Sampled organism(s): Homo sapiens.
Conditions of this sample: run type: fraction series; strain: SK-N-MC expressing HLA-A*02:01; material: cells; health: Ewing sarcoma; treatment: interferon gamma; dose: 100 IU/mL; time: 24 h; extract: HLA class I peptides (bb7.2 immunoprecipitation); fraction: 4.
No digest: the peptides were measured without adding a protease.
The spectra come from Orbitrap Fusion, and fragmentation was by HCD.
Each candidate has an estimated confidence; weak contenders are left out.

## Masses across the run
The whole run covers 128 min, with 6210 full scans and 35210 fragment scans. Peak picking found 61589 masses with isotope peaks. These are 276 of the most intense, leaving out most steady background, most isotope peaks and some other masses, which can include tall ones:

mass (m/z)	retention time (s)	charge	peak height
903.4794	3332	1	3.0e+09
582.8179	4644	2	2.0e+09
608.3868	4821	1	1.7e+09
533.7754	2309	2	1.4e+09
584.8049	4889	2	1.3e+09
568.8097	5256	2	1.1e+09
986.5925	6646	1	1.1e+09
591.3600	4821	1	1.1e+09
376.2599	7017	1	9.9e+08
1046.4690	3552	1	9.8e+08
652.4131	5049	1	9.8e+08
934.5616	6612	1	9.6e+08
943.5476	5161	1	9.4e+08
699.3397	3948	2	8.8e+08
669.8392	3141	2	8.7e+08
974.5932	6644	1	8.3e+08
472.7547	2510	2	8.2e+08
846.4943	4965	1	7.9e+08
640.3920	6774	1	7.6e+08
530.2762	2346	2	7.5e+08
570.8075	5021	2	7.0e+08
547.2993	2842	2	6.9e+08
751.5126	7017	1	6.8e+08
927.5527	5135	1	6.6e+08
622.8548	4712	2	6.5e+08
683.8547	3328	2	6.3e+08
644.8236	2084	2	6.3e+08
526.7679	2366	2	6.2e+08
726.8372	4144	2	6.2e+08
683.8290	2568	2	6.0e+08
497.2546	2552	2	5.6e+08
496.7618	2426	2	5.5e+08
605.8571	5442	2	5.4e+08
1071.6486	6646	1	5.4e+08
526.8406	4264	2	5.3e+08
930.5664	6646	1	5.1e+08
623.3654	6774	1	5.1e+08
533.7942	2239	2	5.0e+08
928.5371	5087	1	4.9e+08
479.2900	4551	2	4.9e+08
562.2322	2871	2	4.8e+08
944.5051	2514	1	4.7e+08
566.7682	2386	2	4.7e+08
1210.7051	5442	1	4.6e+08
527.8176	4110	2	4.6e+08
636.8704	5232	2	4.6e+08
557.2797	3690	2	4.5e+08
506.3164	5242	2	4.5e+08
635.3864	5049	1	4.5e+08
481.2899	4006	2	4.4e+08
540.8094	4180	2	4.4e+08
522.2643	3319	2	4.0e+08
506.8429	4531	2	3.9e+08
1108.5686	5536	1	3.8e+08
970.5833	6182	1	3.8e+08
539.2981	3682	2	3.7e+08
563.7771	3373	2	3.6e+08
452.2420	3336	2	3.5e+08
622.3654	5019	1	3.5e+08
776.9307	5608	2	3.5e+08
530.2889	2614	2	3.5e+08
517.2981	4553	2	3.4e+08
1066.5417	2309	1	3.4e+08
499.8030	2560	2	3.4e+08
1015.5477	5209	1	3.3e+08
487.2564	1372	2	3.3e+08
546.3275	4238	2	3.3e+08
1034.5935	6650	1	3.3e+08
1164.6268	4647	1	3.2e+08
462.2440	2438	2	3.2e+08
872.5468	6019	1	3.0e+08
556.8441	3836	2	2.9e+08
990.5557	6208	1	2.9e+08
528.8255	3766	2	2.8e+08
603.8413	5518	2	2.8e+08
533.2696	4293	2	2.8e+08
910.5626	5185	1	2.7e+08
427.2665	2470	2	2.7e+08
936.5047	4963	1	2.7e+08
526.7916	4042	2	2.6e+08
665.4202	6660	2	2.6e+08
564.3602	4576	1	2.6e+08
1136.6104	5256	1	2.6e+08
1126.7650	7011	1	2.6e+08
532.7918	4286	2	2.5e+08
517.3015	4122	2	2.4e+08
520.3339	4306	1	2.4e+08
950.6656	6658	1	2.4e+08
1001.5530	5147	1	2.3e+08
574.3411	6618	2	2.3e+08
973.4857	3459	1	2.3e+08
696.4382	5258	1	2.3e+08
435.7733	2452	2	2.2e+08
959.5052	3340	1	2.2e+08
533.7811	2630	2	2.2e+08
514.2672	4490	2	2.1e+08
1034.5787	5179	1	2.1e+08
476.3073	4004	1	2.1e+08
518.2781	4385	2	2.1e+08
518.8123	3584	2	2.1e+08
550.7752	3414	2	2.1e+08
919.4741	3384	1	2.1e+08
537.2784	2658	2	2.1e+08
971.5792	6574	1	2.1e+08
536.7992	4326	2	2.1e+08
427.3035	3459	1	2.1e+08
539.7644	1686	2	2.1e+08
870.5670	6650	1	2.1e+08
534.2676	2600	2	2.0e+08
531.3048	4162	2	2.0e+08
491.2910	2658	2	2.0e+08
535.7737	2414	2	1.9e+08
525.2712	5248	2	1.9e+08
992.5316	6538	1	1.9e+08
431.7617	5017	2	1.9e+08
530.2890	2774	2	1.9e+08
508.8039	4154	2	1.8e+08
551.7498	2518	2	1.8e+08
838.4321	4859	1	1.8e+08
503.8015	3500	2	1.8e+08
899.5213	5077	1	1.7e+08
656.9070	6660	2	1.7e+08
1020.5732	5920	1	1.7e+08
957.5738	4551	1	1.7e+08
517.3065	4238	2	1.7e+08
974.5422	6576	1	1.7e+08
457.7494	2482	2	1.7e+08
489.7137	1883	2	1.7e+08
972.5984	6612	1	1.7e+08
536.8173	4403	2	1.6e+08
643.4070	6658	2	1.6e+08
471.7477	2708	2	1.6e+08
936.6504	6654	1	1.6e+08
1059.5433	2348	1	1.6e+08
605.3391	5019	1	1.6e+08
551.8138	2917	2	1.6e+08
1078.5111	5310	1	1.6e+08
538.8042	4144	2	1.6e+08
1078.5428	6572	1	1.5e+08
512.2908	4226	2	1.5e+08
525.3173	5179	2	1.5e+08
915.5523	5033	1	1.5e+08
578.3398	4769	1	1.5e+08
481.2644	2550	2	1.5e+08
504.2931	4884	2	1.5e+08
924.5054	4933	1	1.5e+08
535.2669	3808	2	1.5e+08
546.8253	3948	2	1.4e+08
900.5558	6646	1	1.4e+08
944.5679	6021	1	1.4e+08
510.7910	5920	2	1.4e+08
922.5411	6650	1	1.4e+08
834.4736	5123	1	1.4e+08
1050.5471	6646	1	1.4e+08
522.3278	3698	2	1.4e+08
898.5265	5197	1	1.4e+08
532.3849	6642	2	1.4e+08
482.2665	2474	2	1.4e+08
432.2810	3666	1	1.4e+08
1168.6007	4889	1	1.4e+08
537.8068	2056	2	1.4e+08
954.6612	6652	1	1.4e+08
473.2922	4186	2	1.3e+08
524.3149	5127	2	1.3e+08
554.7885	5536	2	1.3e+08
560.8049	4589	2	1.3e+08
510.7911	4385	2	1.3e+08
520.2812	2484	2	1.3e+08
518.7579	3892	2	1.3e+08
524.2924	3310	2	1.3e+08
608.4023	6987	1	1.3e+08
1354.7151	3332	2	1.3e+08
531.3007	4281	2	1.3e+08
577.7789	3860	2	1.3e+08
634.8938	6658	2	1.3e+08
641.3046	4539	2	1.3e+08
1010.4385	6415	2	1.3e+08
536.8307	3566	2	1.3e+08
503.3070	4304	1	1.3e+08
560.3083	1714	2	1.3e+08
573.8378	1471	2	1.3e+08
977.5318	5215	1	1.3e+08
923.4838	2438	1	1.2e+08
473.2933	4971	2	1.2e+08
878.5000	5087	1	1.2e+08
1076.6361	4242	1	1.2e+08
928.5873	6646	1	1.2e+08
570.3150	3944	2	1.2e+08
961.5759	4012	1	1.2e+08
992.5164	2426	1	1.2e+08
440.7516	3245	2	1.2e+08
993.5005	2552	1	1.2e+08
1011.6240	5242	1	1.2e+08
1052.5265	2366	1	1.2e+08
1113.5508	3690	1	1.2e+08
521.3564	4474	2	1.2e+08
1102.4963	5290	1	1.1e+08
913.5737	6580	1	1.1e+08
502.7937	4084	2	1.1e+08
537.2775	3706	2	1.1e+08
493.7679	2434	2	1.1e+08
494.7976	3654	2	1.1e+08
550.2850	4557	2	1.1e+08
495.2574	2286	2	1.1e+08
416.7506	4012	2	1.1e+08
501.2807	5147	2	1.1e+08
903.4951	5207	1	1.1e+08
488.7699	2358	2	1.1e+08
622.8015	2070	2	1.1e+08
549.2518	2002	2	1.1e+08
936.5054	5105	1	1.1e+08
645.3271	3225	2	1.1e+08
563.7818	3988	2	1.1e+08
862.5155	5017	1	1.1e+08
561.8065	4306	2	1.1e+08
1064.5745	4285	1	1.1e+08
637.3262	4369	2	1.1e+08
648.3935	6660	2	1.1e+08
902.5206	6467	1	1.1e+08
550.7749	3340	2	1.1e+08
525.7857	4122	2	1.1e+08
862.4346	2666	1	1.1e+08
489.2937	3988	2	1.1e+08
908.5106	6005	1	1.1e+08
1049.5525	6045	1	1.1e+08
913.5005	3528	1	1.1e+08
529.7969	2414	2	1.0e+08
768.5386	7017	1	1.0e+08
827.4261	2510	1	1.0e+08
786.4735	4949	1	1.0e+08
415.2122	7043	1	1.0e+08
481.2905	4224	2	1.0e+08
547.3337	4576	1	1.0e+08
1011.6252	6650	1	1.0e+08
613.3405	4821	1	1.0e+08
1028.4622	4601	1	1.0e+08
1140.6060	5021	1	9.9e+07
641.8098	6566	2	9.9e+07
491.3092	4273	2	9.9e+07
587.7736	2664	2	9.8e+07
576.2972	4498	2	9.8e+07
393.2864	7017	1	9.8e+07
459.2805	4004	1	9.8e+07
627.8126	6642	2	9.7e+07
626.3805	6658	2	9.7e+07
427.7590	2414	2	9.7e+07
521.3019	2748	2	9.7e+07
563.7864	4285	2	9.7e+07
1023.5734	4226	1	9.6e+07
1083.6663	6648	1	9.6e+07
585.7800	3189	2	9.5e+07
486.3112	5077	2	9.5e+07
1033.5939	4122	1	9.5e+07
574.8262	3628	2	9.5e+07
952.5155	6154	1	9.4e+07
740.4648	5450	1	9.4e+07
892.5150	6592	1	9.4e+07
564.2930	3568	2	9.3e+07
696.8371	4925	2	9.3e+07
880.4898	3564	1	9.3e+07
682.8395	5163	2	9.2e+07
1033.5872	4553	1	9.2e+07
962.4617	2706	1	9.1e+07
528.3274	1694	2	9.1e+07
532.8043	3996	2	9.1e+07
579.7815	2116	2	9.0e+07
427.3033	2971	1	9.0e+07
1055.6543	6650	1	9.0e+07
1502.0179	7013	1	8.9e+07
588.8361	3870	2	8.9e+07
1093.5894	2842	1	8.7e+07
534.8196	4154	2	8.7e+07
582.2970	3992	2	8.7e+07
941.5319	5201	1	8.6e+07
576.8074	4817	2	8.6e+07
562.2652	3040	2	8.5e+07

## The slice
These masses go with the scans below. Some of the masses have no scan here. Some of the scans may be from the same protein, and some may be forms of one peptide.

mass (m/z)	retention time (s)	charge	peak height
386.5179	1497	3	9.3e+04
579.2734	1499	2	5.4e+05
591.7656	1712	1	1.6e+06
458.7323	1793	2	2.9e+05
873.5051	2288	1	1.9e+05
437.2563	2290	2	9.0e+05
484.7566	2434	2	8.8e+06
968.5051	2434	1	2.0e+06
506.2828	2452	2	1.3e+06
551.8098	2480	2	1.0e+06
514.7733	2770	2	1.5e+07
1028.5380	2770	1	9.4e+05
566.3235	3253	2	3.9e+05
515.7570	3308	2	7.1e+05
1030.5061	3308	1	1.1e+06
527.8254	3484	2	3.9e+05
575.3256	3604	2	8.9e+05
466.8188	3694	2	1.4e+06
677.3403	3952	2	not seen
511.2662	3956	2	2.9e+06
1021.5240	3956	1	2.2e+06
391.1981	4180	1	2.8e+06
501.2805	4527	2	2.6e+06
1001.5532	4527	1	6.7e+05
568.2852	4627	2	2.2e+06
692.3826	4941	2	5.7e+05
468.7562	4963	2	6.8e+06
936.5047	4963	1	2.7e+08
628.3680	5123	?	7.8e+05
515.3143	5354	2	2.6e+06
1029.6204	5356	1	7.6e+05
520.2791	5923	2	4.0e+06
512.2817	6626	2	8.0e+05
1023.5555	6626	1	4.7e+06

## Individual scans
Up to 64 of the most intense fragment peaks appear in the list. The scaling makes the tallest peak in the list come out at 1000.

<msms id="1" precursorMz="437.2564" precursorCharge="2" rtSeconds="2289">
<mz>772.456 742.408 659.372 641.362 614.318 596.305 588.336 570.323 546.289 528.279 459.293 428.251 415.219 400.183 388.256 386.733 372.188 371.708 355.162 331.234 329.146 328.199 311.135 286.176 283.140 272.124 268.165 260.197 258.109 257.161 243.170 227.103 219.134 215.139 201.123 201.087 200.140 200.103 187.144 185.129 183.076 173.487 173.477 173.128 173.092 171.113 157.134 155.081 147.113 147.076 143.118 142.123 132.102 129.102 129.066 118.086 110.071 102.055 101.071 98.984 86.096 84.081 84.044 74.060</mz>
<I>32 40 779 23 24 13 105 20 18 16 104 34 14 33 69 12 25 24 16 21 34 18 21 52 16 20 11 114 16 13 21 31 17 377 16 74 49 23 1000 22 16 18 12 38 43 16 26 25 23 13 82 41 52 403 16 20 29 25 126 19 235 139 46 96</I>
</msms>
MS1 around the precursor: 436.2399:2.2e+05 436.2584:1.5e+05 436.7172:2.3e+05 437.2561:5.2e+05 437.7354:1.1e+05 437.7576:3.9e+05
Annotation:
74.060  a1
84.044  Imm-E-H2O
84.081  Imm-K-NH3
86.096  Imm-L/I
101.071  int. AG-CO
102.055  Imm-E
129.066  int. AG
132.102  y1
157.134  int. LA-CO
173.092  int. AE-CO
183.076  int. AE-H2O
185.129  int. LA
187.144  a2
200.103  int. AGA
200.140  int. AK
201.087  int. AE
215.139  b2
243.170  y2-NH3
257.161  int. GAK
258.109  int. EAG
260.197  y2
268.165  b3-H2O
272.124  int. AEA
286.176  b3
328.199  int. AGAK
329.146  int. AEAG
331.234  y3
371.708  b8++
386.733  y8++
388.256  y4
415.219  b4
428.251  parent-H2O++
459.293  y5
570.323  y6-H2O
588.336  y6
596.305  b7-H2O
614.318  b7
641.362  y7-H2O
659.372  y7
742.408  b8
772.456  y8
Putative IDs:
* TLAEAGAKI - 0.95
Protein: DNA dC->dU-editing enzyme APOBEC-3G (APOBEC3G, Q9HC16)

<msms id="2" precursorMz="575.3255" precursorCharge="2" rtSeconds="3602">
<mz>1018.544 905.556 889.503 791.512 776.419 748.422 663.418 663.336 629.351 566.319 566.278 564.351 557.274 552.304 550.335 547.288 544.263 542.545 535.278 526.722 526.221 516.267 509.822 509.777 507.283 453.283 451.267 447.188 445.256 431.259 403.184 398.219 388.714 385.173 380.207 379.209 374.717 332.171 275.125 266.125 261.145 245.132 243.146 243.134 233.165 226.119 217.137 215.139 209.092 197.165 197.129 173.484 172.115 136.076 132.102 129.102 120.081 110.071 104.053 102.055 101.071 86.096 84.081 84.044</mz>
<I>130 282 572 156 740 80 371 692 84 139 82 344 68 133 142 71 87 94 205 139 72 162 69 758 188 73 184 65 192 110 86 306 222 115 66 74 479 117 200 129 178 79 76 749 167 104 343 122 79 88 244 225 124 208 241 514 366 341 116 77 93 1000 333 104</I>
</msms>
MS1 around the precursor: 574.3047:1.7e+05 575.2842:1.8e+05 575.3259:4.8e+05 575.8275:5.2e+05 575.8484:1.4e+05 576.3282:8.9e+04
Annotation:
84.044  Imm-E-H2O
86.096  Imm-L/I
101.071  Imm-Q
102.055  Imm-E
110.071  Imm-H
120.081  Imm-F
132.102  y1
233.165  a2
243.134  y2-H2O
243.146  b2-H2O
261.145  y2
266.125  int. HQ
275.125  int. HH
332.171  b5++
379.209  int. HQI
380.207  b3-H2O
388.714  b6++
398.219  b3
403.184  int. HHQ
445.256  b7++
507.283  a4
509.777  b8++
516.267  int. IHHQ
535.278  b4
566.319  parent-H2O++
663.336  b5
748.422  a6
776.419  b6
889.503  b7
1018.544  b8
Putative IDs:
* FIHHQIIEL - 0.99
Protein: Microtubule-associated serine/threonine-protein kinase 1 (MAST1, Q9Y2H9)

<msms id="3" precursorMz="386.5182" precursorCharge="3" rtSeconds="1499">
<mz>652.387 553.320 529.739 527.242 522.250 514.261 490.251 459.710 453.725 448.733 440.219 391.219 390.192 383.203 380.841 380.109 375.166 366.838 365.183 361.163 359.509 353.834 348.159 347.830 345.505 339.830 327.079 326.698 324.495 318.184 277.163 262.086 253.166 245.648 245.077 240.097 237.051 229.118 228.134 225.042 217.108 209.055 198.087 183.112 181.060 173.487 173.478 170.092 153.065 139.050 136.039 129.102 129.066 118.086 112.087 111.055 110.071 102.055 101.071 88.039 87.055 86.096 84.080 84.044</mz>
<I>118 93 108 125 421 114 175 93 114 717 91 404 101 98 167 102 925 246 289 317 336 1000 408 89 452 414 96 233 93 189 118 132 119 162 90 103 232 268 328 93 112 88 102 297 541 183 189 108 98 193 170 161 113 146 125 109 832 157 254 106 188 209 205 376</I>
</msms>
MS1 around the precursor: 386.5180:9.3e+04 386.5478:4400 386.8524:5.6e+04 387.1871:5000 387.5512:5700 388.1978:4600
Annotation:
84.044  Imm-E-H2O
86.096  Imm-L/I
87.055  a1
88.039  Imm-D
101.071  Imm-Q
102.055  Imm-E
110.071  Imm-H
112.087  Imm-R-NH3
118.086  y1
198.087  b2-CH4SO
228.134  y2-H2O
229.118  y2-NH3
262.086  b2
318.184  y5-NH3++
326.698  y5++
365.183  parent-CH4SO+++
380.841  parent-NH3+++
383.203  y3
391.219  y6++
440.219  y7-NH3++
448.733  y7++
490.251  y8-CH4SO++
514.261  int. DELR
522.250  y8++
652.387  y5
Putative IDs:
* NM[Oxidation]DELRHQV - 0.99
Protein: UBA-like domain-containing protein 2 (UBALD2, Q8IYN6)

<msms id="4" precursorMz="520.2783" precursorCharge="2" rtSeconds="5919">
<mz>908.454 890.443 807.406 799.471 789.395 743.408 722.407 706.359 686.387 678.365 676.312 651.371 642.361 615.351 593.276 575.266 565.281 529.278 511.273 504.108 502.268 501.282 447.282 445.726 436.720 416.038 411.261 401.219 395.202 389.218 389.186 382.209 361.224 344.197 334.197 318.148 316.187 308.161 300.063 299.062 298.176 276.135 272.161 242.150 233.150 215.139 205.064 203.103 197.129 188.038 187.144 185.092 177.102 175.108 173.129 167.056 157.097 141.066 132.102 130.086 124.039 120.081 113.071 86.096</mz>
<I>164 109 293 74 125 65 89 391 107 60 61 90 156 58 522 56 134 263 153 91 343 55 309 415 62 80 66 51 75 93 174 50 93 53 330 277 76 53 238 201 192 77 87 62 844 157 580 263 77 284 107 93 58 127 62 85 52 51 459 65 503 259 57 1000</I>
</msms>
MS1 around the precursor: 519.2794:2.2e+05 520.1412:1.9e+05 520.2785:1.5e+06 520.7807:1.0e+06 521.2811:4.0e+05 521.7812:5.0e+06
Annotation:
86.096  Imm-L/I
120.081  Imm-F
132.102  y1
141.066  b2-CH4SO
175.108  int. TT-CO
185.092  int. TT-H2O
203.103  int. TT
205.064  b2
215.139  y2-H2O
233.150  y2
242.150  int. LAG
276.135  int. AGF
316.187  y3-H2O
318.148  b3
334.197  y3
382.209  b5-CH4SO
389.186  b4
389.218  int. LAGF
447.282  y4
511.273  parent-H2O++
529.278  b6-CH4SO
565.281  a6
575.266  b6-H2O
593.276  b6
642.361  b7-CH4SO
651.371  y6
678.365  a7
706.359  b7
722.407  y7
743.408  b8-CH4SO
789.395  b8-H2O
807.406  b8
890.443  b9-H2O
908.454  b9
Putative IDs:
* GM[Oxidation]LAGFITTL - 0.99
Protein: Transmembrane protein 242 (TMEM242, Q9NWH2)

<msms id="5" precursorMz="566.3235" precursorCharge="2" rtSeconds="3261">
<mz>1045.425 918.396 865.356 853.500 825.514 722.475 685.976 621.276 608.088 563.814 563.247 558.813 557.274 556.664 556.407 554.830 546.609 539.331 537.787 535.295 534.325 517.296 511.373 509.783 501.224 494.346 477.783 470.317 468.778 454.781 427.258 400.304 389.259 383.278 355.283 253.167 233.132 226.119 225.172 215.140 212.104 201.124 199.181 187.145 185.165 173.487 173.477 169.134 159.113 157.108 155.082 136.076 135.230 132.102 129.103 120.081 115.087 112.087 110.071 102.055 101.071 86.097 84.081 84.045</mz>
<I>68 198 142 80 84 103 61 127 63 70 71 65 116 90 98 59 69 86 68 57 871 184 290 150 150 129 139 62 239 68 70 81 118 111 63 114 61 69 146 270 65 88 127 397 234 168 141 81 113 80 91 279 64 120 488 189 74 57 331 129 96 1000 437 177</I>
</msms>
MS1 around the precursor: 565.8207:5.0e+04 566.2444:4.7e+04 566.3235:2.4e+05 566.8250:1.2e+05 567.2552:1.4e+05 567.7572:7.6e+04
Annotation:
84.081  Imm-K-NH3
86.097  Imm-L/I
112.087  Imm-R-NH3
132.102  y1
212.104  int. PGG
215.140  y2-CH4SO
253.167  b2-NH3
355.283  a3
383.278  b3
427.258  b8++
494.346  b4-NH3
511.373  b4
534.325  parent-CH4SO++
557.274  y6-CH4SO
621.276  y6
722.475  b7
Putative IDs:
* RLLKPGGMM[Oxidation]L - 0.95
Protein: tRNA N(3)-cytidine methyltransferase METTL2A (METTL2A, Q96IZ6)

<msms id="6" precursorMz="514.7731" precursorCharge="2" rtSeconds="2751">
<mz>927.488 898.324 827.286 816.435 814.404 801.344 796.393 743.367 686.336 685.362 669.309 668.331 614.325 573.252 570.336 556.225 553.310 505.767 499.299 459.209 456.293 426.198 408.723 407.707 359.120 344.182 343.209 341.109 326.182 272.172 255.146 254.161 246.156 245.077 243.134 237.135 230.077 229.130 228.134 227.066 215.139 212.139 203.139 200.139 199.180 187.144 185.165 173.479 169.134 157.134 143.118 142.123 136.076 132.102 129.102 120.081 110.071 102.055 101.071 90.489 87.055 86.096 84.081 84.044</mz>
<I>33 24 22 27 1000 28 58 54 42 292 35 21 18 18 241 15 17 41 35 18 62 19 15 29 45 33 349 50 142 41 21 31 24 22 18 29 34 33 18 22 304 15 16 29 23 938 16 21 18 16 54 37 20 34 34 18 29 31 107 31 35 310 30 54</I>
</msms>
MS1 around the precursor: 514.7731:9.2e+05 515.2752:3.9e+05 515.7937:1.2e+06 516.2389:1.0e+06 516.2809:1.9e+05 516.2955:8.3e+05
Annotation:
84.044  Imm-E-H2O
86.096  Imm-L/I
87.055  Imm-N
102.055  Imm-E
187.144  a2
200.139  int. NI-CO
215.139  b2
227.066  int. ED-H2O
228.134  int. NI
229.130  y2-NH3
230.077  int. DN
243.134  int. LE
245.077  int. ED
246.156  y2
254.161  int. PR
326.182  y3-NH3
341.109  int. EDN-H2O
343.209  y3
344.182  b3
359.120  int. EDN
407.707  y7++
456.293  y4
459.209  b4
505.767  parent-H2O++
553.310  y5-NH3
556.225  b5-NH3
570.336  y5
573.252  b5
668.331  b6-H2O
669.309  b6-NH3
685.362  y6
686.336  b6
796.393  y7-H2O
814.404  y7
927.488  y8
Putative IDs:
* TLEDNIPRA - 0.99
Protein: Host cell factor 1 (HCFC1, P51610)

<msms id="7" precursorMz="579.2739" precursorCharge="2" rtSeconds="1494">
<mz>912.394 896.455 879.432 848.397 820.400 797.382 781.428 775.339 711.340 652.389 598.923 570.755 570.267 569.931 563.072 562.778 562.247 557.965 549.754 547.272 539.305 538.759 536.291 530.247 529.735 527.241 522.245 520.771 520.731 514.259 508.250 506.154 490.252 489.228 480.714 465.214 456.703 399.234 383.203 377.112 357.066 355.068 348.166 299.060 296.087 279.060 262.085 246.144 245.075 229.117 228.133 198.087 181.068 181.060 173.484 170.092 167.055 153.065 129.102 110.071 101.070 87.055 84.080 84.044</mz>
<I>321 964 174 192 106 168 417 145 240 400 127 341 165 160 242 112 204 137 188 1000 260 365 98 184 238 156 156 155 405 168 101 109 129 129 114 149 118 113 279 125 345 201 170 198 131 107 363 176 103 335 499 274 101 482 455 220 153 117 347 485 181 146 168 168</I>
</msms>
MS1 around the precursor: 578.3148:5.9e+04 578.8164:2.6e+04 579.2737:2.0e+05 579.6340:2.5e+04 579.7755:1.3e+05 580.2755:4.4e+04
Same neutral mass as scan 3, in a different charge state and at about the same time. Recurring here: scan 3's b2, y3, y5 and y8++.
Annotation:
84.044  Imm-E-H2O
87.055  a1
101.070  Imm-Q
110.071  Imm-H
198.087  b2-CH4SO
228.133  y2-H2O
229.117  y2-NH3
246.144  y2
262.085  b2
377.112  b3
383.203  y3
399.234  int. ELR
456.703  b7++
490.252  y8-CH4SO++
506.154  b4
514.259  int. DELR
520.731  b8++
522.245  y8++
536.291  int. ELRH
539.305  y4
547.272  parent-CH4SO++
570.267  parent-H2O++
570.755  parent-NH3++
652.389  y5
711.340  b6-CH4SO
775.339  b6
781.428  y6
848.397  b7-CH4SO
879.432  y7-NH3
896.455  y7
912.394  b7
Putative IDs:
* NM[Oxidation]DELRHQV - 0.99
Protein: UBA-like domain-containing protein 2 (UBALD2, Q8IYN6)

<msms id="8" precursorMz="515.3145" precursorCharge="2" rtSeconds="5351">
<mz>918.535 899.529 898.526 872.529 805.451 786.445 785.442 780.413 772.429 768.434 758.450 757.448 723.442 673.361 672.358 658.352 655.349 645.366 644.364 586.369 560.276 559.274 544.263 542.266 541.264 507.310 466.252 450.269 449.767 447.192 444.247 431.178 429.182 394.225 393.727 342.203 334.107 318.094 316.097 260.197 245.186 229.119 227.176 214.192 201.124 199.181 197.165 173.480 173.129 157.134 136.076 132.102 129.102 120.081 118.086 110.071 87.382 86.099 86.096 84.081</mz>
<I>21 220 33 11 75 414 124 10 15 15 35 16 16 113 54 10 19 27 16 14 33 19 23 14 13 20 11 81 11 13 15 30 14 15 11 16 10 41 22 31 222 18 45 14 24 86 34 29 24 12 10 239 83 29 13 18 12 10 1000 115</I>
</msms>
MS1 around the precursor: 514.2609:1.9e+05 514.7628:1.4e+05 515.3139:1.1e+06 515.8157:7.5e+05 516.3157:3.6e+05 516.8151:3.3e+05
Annotation:
84.081  Imm-K-NH3
86.096  Imm-L/I
132.102  y1
173.129  int. LS-CO
201.124  int. LS
214.192  a2
229.119  int. DL
245.186  y2
318.094  int. SDD
431.178  int. LSDD
444.247  b4
449.767  b8++
541.264  b5-H2O
559.274  b5
644.364  a6
672.358  b6
757.448  a7
785.442  b7
898.526  b8
Putative IDs:
* KLSDDLILL - 0.98
Protein: Mediator of RNA polymerase II transcription subunit 13 (MED13, Q9UHV7)
Apparently also in the isolation window: LLDMSLVKL, 2+, precursor 516.31. Ions: b2 227.176, y2 260.197, b3 342.203, b5 560.276, b6 673.361, b7 772.429, y7 805.451, y8 918.535

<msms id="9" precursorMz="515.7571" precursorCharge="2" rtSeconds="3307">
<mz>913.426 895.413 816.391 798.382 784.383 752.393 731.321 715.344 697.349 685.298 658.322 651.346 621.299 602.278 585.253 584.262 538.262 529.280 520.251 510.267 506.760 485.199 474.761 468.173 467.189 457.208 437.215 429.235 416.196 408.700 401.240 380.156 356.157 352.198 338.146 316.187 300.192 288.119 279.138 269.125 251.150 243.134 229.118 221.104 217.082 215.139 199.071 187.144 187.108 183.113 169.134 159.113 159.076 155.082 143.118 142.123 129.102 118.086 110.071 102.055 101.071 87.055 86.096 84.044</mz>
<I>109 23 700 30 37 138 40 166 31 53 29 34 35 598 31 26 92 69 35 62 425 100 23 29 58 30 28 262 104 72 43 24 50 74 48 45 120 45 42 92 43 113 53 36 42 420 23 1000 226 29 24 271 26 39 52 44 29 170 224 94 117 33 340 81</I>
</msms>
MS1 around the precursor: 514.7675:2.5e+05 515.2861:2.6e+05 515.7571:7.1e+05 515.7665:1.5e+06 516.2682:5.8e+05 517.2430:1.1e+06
Annotation:
84.044  Imm-E-H2O
86.096  Imm-L/I
87.055  Imm-N
102.055  Imm-E
118.086  y1
159.113  a2
187.108  b2
229.118  y2-H2O
269.125  int. PGN
300.192  b3
356.157  int. PGNS
401.240  a4
429.235  b4
485.199  int. PGNSE
584.262  y6-H2O
585.253  y6-NH3
602.278  y6
697.349  b7
731.321  y7
784.383  b8
895.413  b9-H2O
913.426  b9
Putative IDs:
* SVLEPGNSEV - 0.99
Protein: RNA-binding protein RO60 (RO60, P10155)
Apparently also in the isolation window: TLTGELHM[Oxidation]I, 2+, precursor 515.77. Ions: b2 215.139, y2 279.138, b3 316.187, y3 416.196, y4 529.280, y5 658.322, y6 715.344, b7 752.393, y7 816.391

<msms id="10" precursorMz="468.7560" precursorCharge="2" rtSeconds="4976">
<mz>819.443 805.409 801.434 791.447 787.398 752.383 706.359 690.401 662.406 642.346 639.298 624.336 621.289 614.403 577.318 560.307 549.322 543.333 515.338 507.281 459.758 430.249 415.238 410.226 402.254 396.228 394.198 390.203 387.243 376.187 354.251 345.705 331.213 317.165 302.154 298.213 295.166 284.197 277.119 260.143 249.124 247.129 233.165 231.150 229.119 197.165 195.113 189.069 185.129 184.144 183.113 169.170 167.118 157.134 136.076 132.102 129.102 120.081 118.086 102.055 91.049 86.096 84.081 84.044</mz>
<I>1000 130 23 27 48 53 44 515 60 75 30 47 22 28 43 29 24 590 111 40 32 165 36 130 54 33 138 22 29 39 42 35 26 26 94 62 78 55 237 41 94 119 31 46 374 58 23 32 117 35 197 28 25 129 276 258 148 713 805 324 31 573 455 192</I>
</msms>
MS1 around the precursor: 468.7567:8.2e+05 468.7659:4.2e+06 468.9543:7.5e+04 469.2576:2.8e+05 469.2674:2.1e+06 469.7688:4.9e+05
Annotation:
84.044  Imm-E-H2O
86.096  Imm-L/I
102.055  Imm-E
132.102  y1
136.076  Imm-Y
157.134  a2
167.118  b2-H2O
185.129  b2
295.166  y2
298.213  b3
621.289  y6-H2O
624.336  b7-H2O
639.298  y6
642.346  b7
752.383  y7
787.398  b8-H2O
805.409  b8
Putative IDs:
* ALLAGSEYL - 0.99
Protein: Eukaryotic translation initiation factor 3 subunit D (EIF3D, O15371)

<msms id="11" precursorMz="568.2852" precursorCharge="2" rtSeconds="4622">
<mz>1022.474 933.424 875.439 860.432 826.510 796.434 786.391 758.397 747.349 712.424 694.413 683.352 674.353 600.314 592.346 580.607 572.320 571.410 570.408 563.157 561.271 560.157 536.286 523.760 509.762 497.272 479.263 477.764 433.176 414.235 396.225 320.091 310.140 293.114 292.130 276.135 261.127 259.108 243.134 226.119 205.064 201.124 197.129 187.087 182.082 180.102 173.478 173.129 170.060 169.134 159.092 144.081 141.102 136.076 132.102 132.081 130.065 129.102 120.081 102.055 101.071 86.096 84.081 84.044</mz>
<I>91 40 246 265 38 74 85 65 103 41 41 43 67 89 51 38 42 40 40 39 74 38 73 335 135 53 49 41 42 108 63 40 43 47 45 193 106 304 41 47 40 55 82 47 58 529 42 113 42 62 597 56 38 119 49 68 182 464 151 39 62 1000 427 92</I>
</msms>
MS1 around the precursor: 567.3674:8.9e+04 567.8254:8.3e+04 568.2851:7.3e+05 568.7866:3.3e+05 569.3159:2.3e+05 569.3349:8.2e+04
Annotation:
84.081  Imm-K-NH3
86.096  Imm-L/I
159.092  Imm-W
197.129  b2-CH4SO
261.127  b2
276.135  y2
320.091  int. M[Oxidation]GD
414.235  int. GDKL
433.176  b4
497.272  b5-CH4SO
523.760  b8++
536.286  parent-CH4SO++
561.271  b5
674.353  b6
796.434  b7-CH4SO
860.432  b7
875.439  y7
1022.474  y8
Putative IDs:
* IM[Oxidation]GDKLWWA - 0.99
Protein: Prolow-density lipoprotein receptor-related protein 1 (LRP1, Q07954)

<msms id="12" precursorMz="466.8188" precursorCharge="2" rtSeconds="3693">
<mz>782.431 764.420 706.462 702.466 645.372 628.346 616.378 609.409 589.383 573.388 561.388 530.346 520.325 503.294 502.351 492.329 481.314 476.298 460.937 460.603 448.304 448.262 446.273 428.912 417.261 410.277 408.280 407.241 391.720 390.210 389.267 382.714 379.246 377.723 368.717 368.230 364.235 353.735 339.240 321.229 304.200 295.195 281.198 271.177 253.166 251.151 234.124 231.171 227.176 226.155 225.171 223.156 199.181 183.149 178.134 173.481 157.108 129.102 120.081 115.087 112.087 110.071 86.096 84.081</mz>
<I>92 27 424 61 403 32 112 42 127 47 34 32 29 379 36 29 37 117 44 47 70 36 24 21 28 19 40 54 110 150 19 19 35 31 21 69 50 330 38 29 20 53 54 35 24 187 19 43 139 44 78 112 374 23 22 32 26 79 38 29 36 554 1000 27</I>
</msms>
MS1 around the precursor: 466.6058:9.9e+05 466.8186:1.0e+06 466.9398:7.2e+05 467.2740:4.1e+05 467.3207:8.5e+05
Annotation:
84.081  Imm-K-NH3
86.096  Imm-L/I
110.071  Imm-H
199.181  a2
223.156  int. LH-CO
226.155  int. PK
227.176  b2
231.171  y2
251.151  int. LH
339.240  int. LPK
353.735  y6++
364.235  int. LHI
368.230  y3
379.246  int. KLH
408.280  b7++
410.277  y7++
476.298  int. PKLH
481.314  y4
492.329  int. KLHI
589.383  int. PKLHI
609.409  y5
702.466  b6
706.462  y6
Putative IDs:
* LLPKLHIV - 0.99
Protein: Chloride intracellular channel protein 4 (CLIC4, Q9Y696) (or a close relative)

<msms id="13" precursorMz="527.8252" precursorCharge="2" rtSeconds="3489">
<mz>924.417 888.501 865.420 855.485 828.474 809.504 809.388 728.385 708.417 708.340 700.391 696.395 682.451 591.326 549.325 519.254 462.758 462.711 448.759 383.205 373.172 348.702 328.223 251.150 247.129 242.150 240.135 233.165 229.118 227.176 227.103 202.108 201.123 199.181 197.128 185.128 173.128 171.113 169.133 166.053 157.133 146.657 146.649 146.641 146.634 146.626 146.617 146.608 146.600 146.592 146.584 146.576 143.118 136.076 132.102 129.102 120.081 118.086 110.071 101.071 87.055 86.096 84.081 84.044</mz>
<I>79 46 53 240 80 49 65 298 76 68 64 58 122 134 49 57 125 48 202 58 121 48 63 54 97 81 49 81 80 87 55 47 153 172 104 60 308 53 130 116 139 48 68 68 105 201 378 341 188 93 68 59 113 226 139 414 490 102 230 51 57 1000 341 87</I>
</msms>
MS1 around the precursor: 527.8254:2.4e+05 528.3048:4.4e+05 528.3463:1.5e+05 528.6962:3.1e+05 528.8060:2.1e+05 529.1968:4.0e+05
Annotation: no assignments
Putative IDs: unknown
Some peaks fit a peptide that may have been co-isolated: SLFSRHPVL, 2+, precursor 528.30. Ions: y1 132.102, b2 201.123, y3 328.223, b5 591.326, y6 708.417, b6 728.385, y7 855.485

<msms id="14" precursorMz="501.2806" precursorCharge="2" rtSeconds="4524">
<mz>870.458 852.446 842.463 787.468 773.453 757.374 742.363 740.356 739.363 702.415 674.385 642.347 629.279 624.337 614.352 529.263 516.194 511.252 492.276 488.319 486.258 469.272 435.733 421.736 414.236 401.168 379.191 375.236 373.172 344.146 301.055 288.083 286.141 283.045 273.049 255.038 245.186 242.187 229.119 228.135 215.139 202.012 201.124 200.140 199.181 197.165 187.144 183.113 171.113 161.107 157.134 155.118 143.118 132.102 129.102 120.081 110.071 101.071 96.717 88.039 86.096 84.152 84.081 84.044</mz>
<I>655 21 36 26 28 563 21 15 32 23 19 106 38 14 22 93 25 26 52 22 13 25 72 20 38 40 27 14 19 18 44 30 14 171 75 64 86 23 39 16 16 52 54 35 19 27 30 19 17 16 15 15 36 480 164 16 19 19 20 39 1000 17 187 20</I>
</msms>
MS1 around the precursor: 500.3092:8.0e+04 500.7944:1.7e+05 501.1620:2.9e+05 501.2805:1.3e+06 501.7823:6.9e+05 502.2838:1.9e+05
Annotation:
84.081  Imm-K-NH3
86.096  Imm-L/I
88.039  Imm-D
132.102  y1
143.118  int. LG-CO
171.113  int. LG
201.124  int. DI-CO
229.119  int. DI
242.187  b2
245.186  y2
286.141  int. LGD
288.083  int. GDD
344.146  int. DDI
379.191  b7++
401.168  int. LGDD
414.236  b4
435.733  b8++
492.276  parent-H2O++
511.252  b5-H2O
529.263  b5
614.352  a6
624.337  b6-H2O
642.347  b6
739.363  b7-H2O
742.363  y7-H2O
757.374  b7
842.463  a8
852.446  b8-H2O
870.458  b8
Putative IDs:
* KLGDDIDLI - 0.99
Protein: Eukaryotic translation initiation factor 3 subunit D (EIF3D, O15371)

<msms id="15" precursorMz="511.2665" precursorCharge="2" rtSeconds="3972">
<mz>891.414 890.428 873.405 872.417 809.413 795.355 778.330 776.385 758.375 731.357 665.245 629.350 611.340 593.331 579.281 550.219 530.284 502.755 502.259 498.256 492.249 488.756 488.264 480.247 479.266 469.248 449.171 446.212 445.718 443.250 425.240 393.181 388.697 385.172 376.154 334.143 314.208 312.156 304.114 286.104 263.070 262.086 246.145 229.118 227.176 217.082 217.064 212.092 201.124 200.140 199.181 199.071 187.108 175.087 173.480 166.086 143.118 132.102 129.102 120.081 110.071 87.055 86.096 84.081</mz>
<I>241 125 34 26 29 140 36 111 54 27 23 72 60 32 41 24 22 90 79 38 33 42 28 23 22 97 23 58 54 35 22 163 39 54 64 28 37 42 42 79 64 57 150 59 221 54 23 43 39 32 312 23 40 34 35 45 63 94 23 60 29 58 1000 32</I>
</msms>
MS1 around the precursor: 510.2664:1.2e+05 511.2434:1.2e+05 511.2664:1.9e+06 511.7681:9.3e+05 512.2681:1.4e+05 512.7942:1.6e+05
Annotation:
86.096  Imm-L/I
87.055  Imm-N
132.102  y1
187.108  int. SV
199.071  int. SE-H2O
199.181  a2
201.124  int. LS
217.082  int. SE
227.176  b2
229.118  y2-NH3
246.145  y2
262.086  int. M[Oxidation]N
286.104  int. SES-H2O
304.114  int. SES
314.208  b3
334.143  int. SVM[Oxidation]
376.154  y3-NH3
393.181  y3
425.240  b4-H2O
443.250  b4
479.266  parent-CH4SO++
492.249  y4
502.259  parent-H2O++
502.755  parent-NH3++
530.284  b5
579.281  y5
611.340  b6-H2O
629.350  b6
731.357  y7-CH4SO
758.375  b7-H2O
776.385  b7
778.330  y7-NH3
795.355  y7
872.417  b8-H2O
873.405  b8-NH3
890.428  b8
891.414  y8-NH3
Putative IDs:
* ILSESVM[Oxidation]NL - 0.99
Protein: Mediator of RNA polymerase II transcription subunit 13 (MED13, Q9UHV7)

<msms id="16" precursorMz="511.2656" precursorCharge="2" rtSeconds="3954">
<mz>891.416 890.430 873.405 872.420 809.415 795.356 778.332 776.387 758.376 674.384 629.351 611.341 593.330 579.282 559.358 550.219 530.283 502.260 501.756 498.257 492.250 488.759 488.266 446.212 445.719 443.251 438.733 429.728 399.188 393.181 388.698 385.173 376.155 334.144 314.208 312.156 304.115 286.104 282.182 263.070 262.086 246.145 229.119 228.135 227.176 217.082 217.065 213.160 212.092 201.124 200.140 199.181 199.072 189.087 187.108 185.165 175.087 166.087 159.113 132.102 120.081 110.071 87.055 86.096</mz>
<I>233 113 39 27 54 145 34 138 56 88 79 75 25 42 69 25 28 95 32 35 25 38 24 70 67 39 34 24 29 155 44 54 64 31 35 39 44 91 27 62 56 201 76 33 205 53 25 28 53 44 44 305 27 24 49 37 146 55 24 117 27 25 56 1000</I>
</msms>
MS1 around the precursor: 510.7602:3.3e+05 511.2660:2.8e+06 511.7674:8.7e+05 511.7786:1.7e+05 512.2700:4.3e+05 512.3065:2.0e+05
The same precursor as scan 15 and at about the same time. Recurring here: scan 15's b7, b8, y1, y2, y3, y4, y5 and y7.
Annotation:
86.096  Imm-L/I
87.055  Imm-N
132.102  y1
159.113  int. SV-CO
187.108  int. SV
189.087  int. SE-CO
199.072  int. SE-H2O
199.181  a2
201.124  int. LS
217.082  int. SE
227.176  b2
228.135  y2-H2O
229.119  y2-NH3
246.145  y2
262.086  int. M[Oxidation]N
286.104  int. SES-H2O
304.115  int. SES
314.208  b3
334.144  int. SVM[Oxidation]
376.155  y3-NH3
393.181  y3
443.251  b4
492.250  y4
502.260  parent-H2O++
530.283  b5
579.282  y5
611.341  b6-H2O
629.351  b6
758.376  b7-H2O
776.387  b7
778.332  y7-NH3
795.356  y7
872.420  b8-H2O
873.405  b8-NH3
890.430  b8
891.416  y8-NH3
Putative IDs:
* ILSESVM[Oxidation]NL - 0.99
Protein: Mediator of RNA polymerase II transcription subunit 13 (MED13, Q9UHV7)

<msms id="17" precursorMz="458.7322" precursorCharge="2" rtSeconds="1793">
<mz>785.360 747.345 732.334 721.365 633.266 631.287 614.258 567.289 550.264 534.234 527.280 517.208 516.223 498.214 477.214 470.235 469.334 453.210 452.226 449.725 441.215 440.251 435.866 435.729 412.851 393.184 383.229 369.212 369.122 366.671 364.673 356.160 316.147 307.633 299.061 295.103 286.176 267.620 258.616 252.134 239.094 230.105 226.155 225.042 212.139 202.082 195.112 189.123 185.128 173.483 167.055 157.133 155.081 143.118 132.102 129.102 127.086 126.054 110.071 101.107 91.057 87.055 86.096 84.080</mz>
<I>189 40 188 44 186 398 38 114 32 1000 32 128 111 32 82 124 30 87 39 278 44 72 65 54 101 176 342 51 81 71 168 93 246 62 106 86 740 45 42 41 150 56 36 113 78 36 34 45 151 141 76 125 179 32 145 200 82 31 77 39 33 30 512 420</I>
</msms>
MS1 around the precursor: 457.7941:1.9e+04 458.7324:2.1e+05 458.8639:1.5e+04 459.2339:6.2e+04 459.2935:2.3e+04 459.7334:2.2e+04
Annotation:
84.080  Imm-K-NH3
86.096  Imm-L/I
87.055  Imm-N
101.107  a1
127.086  int. GP-CO
132.102  y1
155.081  int. GP
189.123  y2
195.112  int. PP
202.082  int. NS
212.139  b2-CH4SO
230.105  b4-H2O++
252.134  int. GPP
258.616  b5-H2O++
267.620  b5++
286.176  y3
307.633  b6-NH3++
316.147  b6++
356.160  b7-NH3++
364.673  b7++
383.229  y4
393.184  b8++
440.251  y5
449.725  parent-H2O++
470.235  b5-CH4SO
477.214  b4
516.223  b5-H2O
517.208  b5-NH3
527.280  y6
534.234  b5
567.289  b6-CH4SO
614.258  b6-NH3
631.287  b6
721.365  b8-CH4SO
785.360  b8
Putative IDs:
* KM[Oxidation]NSGPPGL - 0.99
Protein: Ribosome biogenesis regulatory protein homolog (RRS1, Q15050)

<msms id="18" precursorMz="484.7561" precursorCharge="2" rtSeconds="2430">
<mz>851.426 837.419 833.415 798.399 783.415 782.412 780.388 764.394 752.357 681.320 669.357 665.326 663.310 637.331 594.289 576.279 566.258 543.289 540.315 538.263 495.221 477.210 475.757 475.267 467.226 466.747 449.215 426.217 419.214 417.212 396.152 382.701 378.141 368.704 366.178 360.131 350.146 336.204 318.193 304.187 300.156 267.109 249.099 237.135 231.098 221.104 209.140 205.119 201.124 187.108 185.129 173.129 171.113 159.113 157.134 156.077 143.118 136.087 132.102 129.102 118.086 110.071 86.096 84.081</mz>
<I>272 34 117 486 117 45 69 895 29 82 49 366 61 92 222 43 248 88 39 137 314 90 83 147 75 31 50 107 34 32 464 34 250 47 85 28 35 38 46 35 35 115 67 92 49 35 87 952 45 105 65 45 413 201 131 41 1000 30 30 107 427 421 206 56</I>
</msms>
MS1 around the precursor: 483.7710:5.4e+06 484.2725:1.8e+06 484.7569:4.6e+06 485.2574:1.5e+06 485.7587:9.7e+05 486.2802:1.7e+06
Annotation:
110.071  Imm-H
118.086  y1
143.118  a2
171.113  b2
187.108  y2-H2O
205.119  y2
209.140  int. HV-CO
237.135  int. HV
249.099  int. EH-H2O
267.109  int. EH
300.156  b3
304.187  y3
336.204  int. HVV
366.178  int. EHV
378.141  int. EEH-H2O
382.701  b7++
396.152  int. EEH
417.212  b8-H2O++
426.217  b8++
495.221  int. VEEH
538.263  a5
540.315  y5
566.258  b5
637.331  a6
665.326  b6
669.357  y6
764.394  b7
780.388  y7-H2O
798.399  y7
833.415  b8-H2O
851.426  b8
Putative IDs:
* AVEEHVVSV - 0.99
Protein: Telomerase protein component 1 (TEP1, Q99973)

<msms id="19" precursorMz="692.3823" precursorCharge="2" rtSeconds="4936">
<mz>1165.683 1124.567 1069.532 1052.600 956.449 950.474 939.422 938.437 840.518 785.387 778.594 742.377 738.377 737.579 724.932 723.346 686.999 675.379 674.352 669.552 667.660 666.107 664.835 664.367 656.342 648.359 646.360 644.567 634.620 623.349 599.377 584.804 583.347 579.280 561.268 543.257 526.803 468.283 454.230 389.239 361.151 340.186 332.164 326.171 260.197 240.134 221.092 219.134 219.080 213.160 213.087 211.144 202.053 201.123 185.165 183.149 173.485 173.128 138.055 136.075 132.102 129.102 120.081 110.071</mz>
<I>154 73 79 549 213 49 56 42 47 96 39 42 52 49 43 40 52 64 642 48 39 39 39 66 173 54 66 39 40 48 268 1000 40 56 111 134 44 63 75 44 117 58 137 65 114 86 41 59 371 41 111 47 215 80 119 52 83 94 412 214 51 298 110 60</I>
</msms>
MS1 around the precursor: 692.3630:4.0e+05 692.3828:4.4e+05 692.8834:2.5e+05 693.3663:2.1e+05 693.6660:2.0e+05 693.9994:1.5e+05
Annotation:
132.102  y1
219.080  b2
260.197  y2
326.171  int. LPD
332.164  b3
340.186  int. PLE
389.239  y3
454.230  int. PDLQ
468.283  int. PLEK
526.803  y9++
583.347  y10++
599.377  y5
664.367  int. PDLQPL
785.387  b7
840.518  y7
1052.600  y9
1124.567  b10
1165.683  y10
Putative IDs:
* AM[Oxidation]LPDLQPLEKL - 0.99
Protein: Telomerase protein component 1 (TEP1, Q99973)

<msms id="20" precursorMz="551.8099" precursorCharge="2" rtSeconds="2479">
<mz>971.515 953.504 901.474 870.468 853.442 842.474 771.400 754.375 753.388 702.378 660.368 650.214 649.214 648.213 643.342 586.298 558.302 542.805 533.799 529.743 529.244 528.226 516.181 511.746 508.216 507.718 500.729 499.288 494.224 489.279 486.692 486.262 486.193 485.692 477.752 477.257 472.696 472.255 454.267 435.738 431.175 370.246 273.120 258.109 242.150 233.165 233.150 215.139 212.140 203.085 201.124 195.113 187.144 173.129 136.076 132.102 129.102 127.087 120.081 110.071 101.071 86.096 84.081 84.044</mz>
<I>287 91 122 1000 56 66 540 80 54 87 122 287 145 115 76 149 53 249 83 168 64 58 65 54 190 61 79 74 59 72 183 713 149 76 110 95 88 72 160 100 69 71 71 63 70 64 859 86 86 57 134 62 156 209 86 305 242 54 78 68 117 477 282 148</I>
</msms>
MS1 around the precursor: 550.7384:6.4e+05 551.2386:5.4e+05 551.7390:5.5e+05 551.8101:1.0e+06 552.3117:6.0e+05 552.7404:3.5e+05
Annotation:
84.044  Imm-E-H2O
84.081  Imm-K-NH3
86.096  Imm-L/I
101.071  Imm-Q
132.102  y1
173.129  int. VT-CO
201.124  int. VT
215.139  y2-H2O
233.150  y2
242.150  int. LQ
258.109  int. QE
273.120  int. SGQ
370.246  b3
435.738  b8++
477.257  b9-H2O++
477.752  b9-NH3++
486.262  b9++
499.288  b4
542.805  parent-H2O++
643.342  b6
753.388  b7-H2O
754.375  b7-NH3
771.400  b7
842.474  a8
853.442  b8-NH3
870.468  b8
953.504  b9-H2O
971.515  b9
Putative IDs:
* KLQESGQVTI - 0.99
Protein: E3 UFM1-protein ligase 1 (UFL1, O94874)

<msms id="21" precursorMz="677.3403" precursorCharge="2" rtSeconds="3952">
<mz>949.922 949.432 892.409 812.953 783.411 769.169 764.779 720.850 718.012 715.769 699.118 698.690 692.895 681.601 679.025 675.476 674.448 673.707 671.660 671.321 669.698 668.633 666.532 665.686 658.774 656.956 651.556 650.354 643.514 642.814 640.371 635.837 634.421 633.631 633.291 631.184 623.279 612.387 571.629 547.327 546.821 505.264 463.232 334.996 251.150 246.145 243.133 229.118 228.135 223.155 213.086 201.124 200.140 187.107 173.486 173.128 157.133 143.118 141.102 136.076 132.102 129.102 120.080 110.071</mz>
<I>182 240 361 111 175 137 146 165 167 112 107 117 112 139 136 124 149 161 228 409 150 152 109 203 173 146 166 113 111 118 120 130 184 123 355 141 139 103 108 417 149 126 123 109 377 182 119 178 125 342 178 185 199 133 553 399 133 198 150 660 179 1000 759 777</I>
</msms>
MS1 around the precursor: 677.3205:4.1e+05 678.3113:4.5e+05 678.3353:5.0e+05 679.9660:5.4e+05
Annotation: no assignments
Putative IDs: unidentified

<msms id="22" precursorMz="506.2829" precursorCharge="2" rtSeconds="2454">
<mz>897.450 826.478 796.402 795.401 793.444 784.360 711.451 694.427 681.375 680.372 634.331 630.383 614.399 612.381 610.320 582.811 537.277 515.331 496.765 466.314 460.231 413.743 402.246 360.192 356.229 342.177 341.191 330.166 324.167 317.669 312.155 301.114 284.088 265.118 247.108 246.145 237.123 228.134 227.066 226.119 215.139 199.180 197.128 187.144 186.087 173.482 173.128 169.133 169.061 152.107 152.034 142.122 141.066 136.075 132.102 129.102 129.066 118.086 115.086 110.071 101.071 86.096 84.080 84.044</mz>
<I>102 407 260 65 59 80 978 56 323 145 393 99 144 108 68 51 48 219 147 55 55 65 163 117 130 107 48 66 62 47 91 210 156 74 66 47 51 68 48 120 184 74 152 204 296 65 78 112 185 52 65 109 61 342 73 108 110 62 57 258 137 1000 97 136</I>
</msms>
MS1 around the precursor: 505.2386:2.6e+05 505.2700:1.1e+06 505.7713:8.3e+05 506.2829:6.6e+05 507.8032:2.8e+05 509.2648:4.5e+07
Annotation:
84.044  Imm-Q-NH3
86.096  Imm-L/I
101.071  Imm-Q
118.086  y1
169.061  b2-NH3
169.133  int. PV-CO
186.087  b2
197.128  int. PV
228.134  y2-H2O
246.145  y2
284.088  b3-NH3
301.114  b3
312.155  int. DPV
356.229  y6++
402.246  y3
413.743  y7++
466.314  int. PVLR
515.331  y4
610.320  b6
614.399  y5
694.427  y6-NH3
711.451  y6
826.478  y7
Putative IDs:
* GQDPVLRQV - 0.99
Protein: Single-stranded DNA-binding protein, mitochondrial (SSBP1, Q04837)
Apparently also in the isolation window: LTDPQIHSV, 2+, precursor 505.27. Ions: b2 215.139, b3 330.166, y3 342.177, y6 680.372, y7 795.401

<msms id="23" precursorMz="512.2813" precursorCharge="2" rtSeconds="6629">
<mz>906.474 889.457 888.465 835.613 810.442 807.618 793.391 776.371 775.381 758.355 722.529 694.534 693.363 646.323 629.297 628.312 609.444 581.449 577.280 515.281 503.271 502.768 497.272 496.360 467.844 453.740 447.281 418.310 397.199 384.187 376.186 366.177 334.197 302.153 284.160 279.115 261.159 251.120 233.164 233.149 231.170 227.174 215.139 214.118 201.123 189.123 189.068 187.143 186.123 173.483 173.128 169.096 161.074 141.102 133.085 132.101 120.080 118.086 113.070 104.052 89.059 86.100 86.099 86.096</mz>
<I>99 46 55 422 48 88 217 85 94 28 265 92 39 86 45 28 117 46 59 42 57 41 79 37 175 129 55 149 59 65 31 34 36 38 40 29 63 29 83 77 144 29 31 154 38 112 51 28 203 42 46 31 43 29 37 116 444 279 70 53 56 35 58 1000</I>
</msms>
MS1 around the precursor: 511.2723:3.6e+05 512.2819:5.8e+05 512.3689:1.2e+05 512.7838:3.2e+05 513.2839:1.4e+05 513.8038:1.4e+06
Against scan 4, the neutral mass is about 15.99 Da lighter. Recurring here: that scan's y1, y2, y3 and y4. Moved by the same mass: that scan's b2 to 189.068, b3 to 302.153, b6 to 577.280.
Annotation:
86.096  Imm-L/I
104.052  Imm-M
120.080  Imm-F
132.101  y1
161.074  a2
189.068  b2
215.139  y2-H2O
233.149  y2
302.153  b3
334.197  y3
447.281  y4
503.271  parent-H2O++
577.280  b6
Putative IDs:
* GMLAGFITTL - 0.95
Protein: Transmembrane protein 242 (TMEM242, Q9NWH2)
Apparently also in the isolation window: NVTSIMFLV, 2+, precursor 512.28. Ions: y1 118.086, b2 214.118, y2 231.170, b5 515.281, b6 646.323, b7 793.391, y7 810.442, b8 906.474

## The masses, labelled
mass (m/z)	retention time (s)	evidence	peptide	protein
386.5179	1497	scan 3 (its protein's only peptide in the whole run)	NM[Oxidation]DELRHQV	UBALD2 (rests on one peptide)
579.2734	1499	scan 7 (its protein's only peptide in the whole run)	NM[Oxidation]DELRHQV	UBALD2 (rests on one peptide)
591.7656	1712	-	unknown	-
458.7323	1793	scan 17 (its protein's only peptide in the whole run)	KM[Oxidation]NSGPPGL	RRS1 (rests on one peptide)
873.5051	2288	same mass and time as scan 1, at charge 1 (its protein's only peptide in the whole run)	TLAEAGAKI	APOBEC3G (rests on one peptide)
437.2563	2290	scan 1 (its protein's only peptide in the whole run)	TLAEAGAKI	APOBEC3G (rests on one peptide)
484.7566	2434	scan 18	AVEEHVVSV	TEP1
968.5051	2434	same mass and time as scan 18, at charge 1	AVEEHVVSV	TEP1
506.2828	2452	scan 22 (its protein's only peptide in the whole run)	GQDPVLRQV	SSBP1 (rests on one peptide)
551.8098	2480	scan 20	KLQESGQVTI	UFL1
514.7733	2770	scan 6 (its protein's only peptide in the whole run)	TLEDNIPRA	HCFC1 (rests on one peptide)
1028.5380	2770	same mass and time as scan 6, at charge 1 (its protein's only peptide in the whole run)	TLEDNIPRA	HCFC1 (rests on one peptide)
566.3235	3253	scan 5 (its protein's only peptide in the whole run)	RLLKPGGMM[Oxidation]L	METTL2A (rests on one peptide)
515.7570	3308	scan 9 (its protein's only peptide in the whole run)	SVLEPGNSEV	RO60 (rests on one peptide)
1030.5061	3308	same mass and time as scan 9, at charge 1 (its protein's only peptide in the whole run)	SVLEPGNSEV	RO60 (rests on one peptide)
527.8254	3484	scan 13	unknown	-
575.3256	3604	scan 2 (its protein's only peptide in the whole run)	FIHHQIIEL	MAST1 (rests on one peptide)
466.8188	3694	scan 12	LLPKLHIV	CLIC4 (or a close relative)
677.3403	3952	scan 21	unknown	-
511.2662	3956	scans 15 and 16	ILSESVM[Oxidation]NL	MED13
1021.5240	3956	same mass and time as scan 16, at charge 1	ILSESVM[Oxidation]NL	MED13
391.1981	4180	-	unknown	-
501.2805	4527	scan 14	KLGDDIDLI	EIF3D
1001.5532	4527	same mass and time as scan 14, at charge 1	KLGDDIDLI	EIF3D
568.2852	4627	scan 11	IM[Oxidation]GDKLWWA	LRP1
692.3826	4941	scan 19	AM[Oxidation]LPDLQPLEKL	TEP1
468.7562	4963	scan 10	ALLAGSEYL	EIF3D
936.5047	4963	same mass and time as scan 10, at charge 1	ALLAGSEYL	EIF3D
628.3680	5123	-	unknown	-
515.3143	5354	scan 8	KLSDDLILL	MED13
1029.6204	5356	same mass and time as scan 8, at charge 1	KLSDDLILL	MED13
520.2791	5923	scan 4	GM[Oxidation]LAGFITTL	TMEM242
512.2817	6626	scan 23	GMLAGFITTL	TMEM242
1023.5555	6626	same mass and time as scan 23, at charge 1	GMLAGFITTL	TMEM242

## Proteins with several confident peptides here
- Scans 8, 15 and 16: 2 peptides of Mediator of RNA polymerase II transcription subunit 13 (MED13, Q9UHV7). These scans cover residues 1076-1084 and 1183-1191 of its 2174 residues.
- Scans 10 and 14: 2 peptides of Eukaryotic translation initiation factor 3 subunit D (EIF3D, O15371). These scans cover residues 364-372 and 439-447 of its 548 residues.
- Scans 18 and 19: 2 peptides of Telomerase protein component 1 (TEP1, Q99973). These scans cover residues 23-34 and 2156-2164 of its 2627 residues.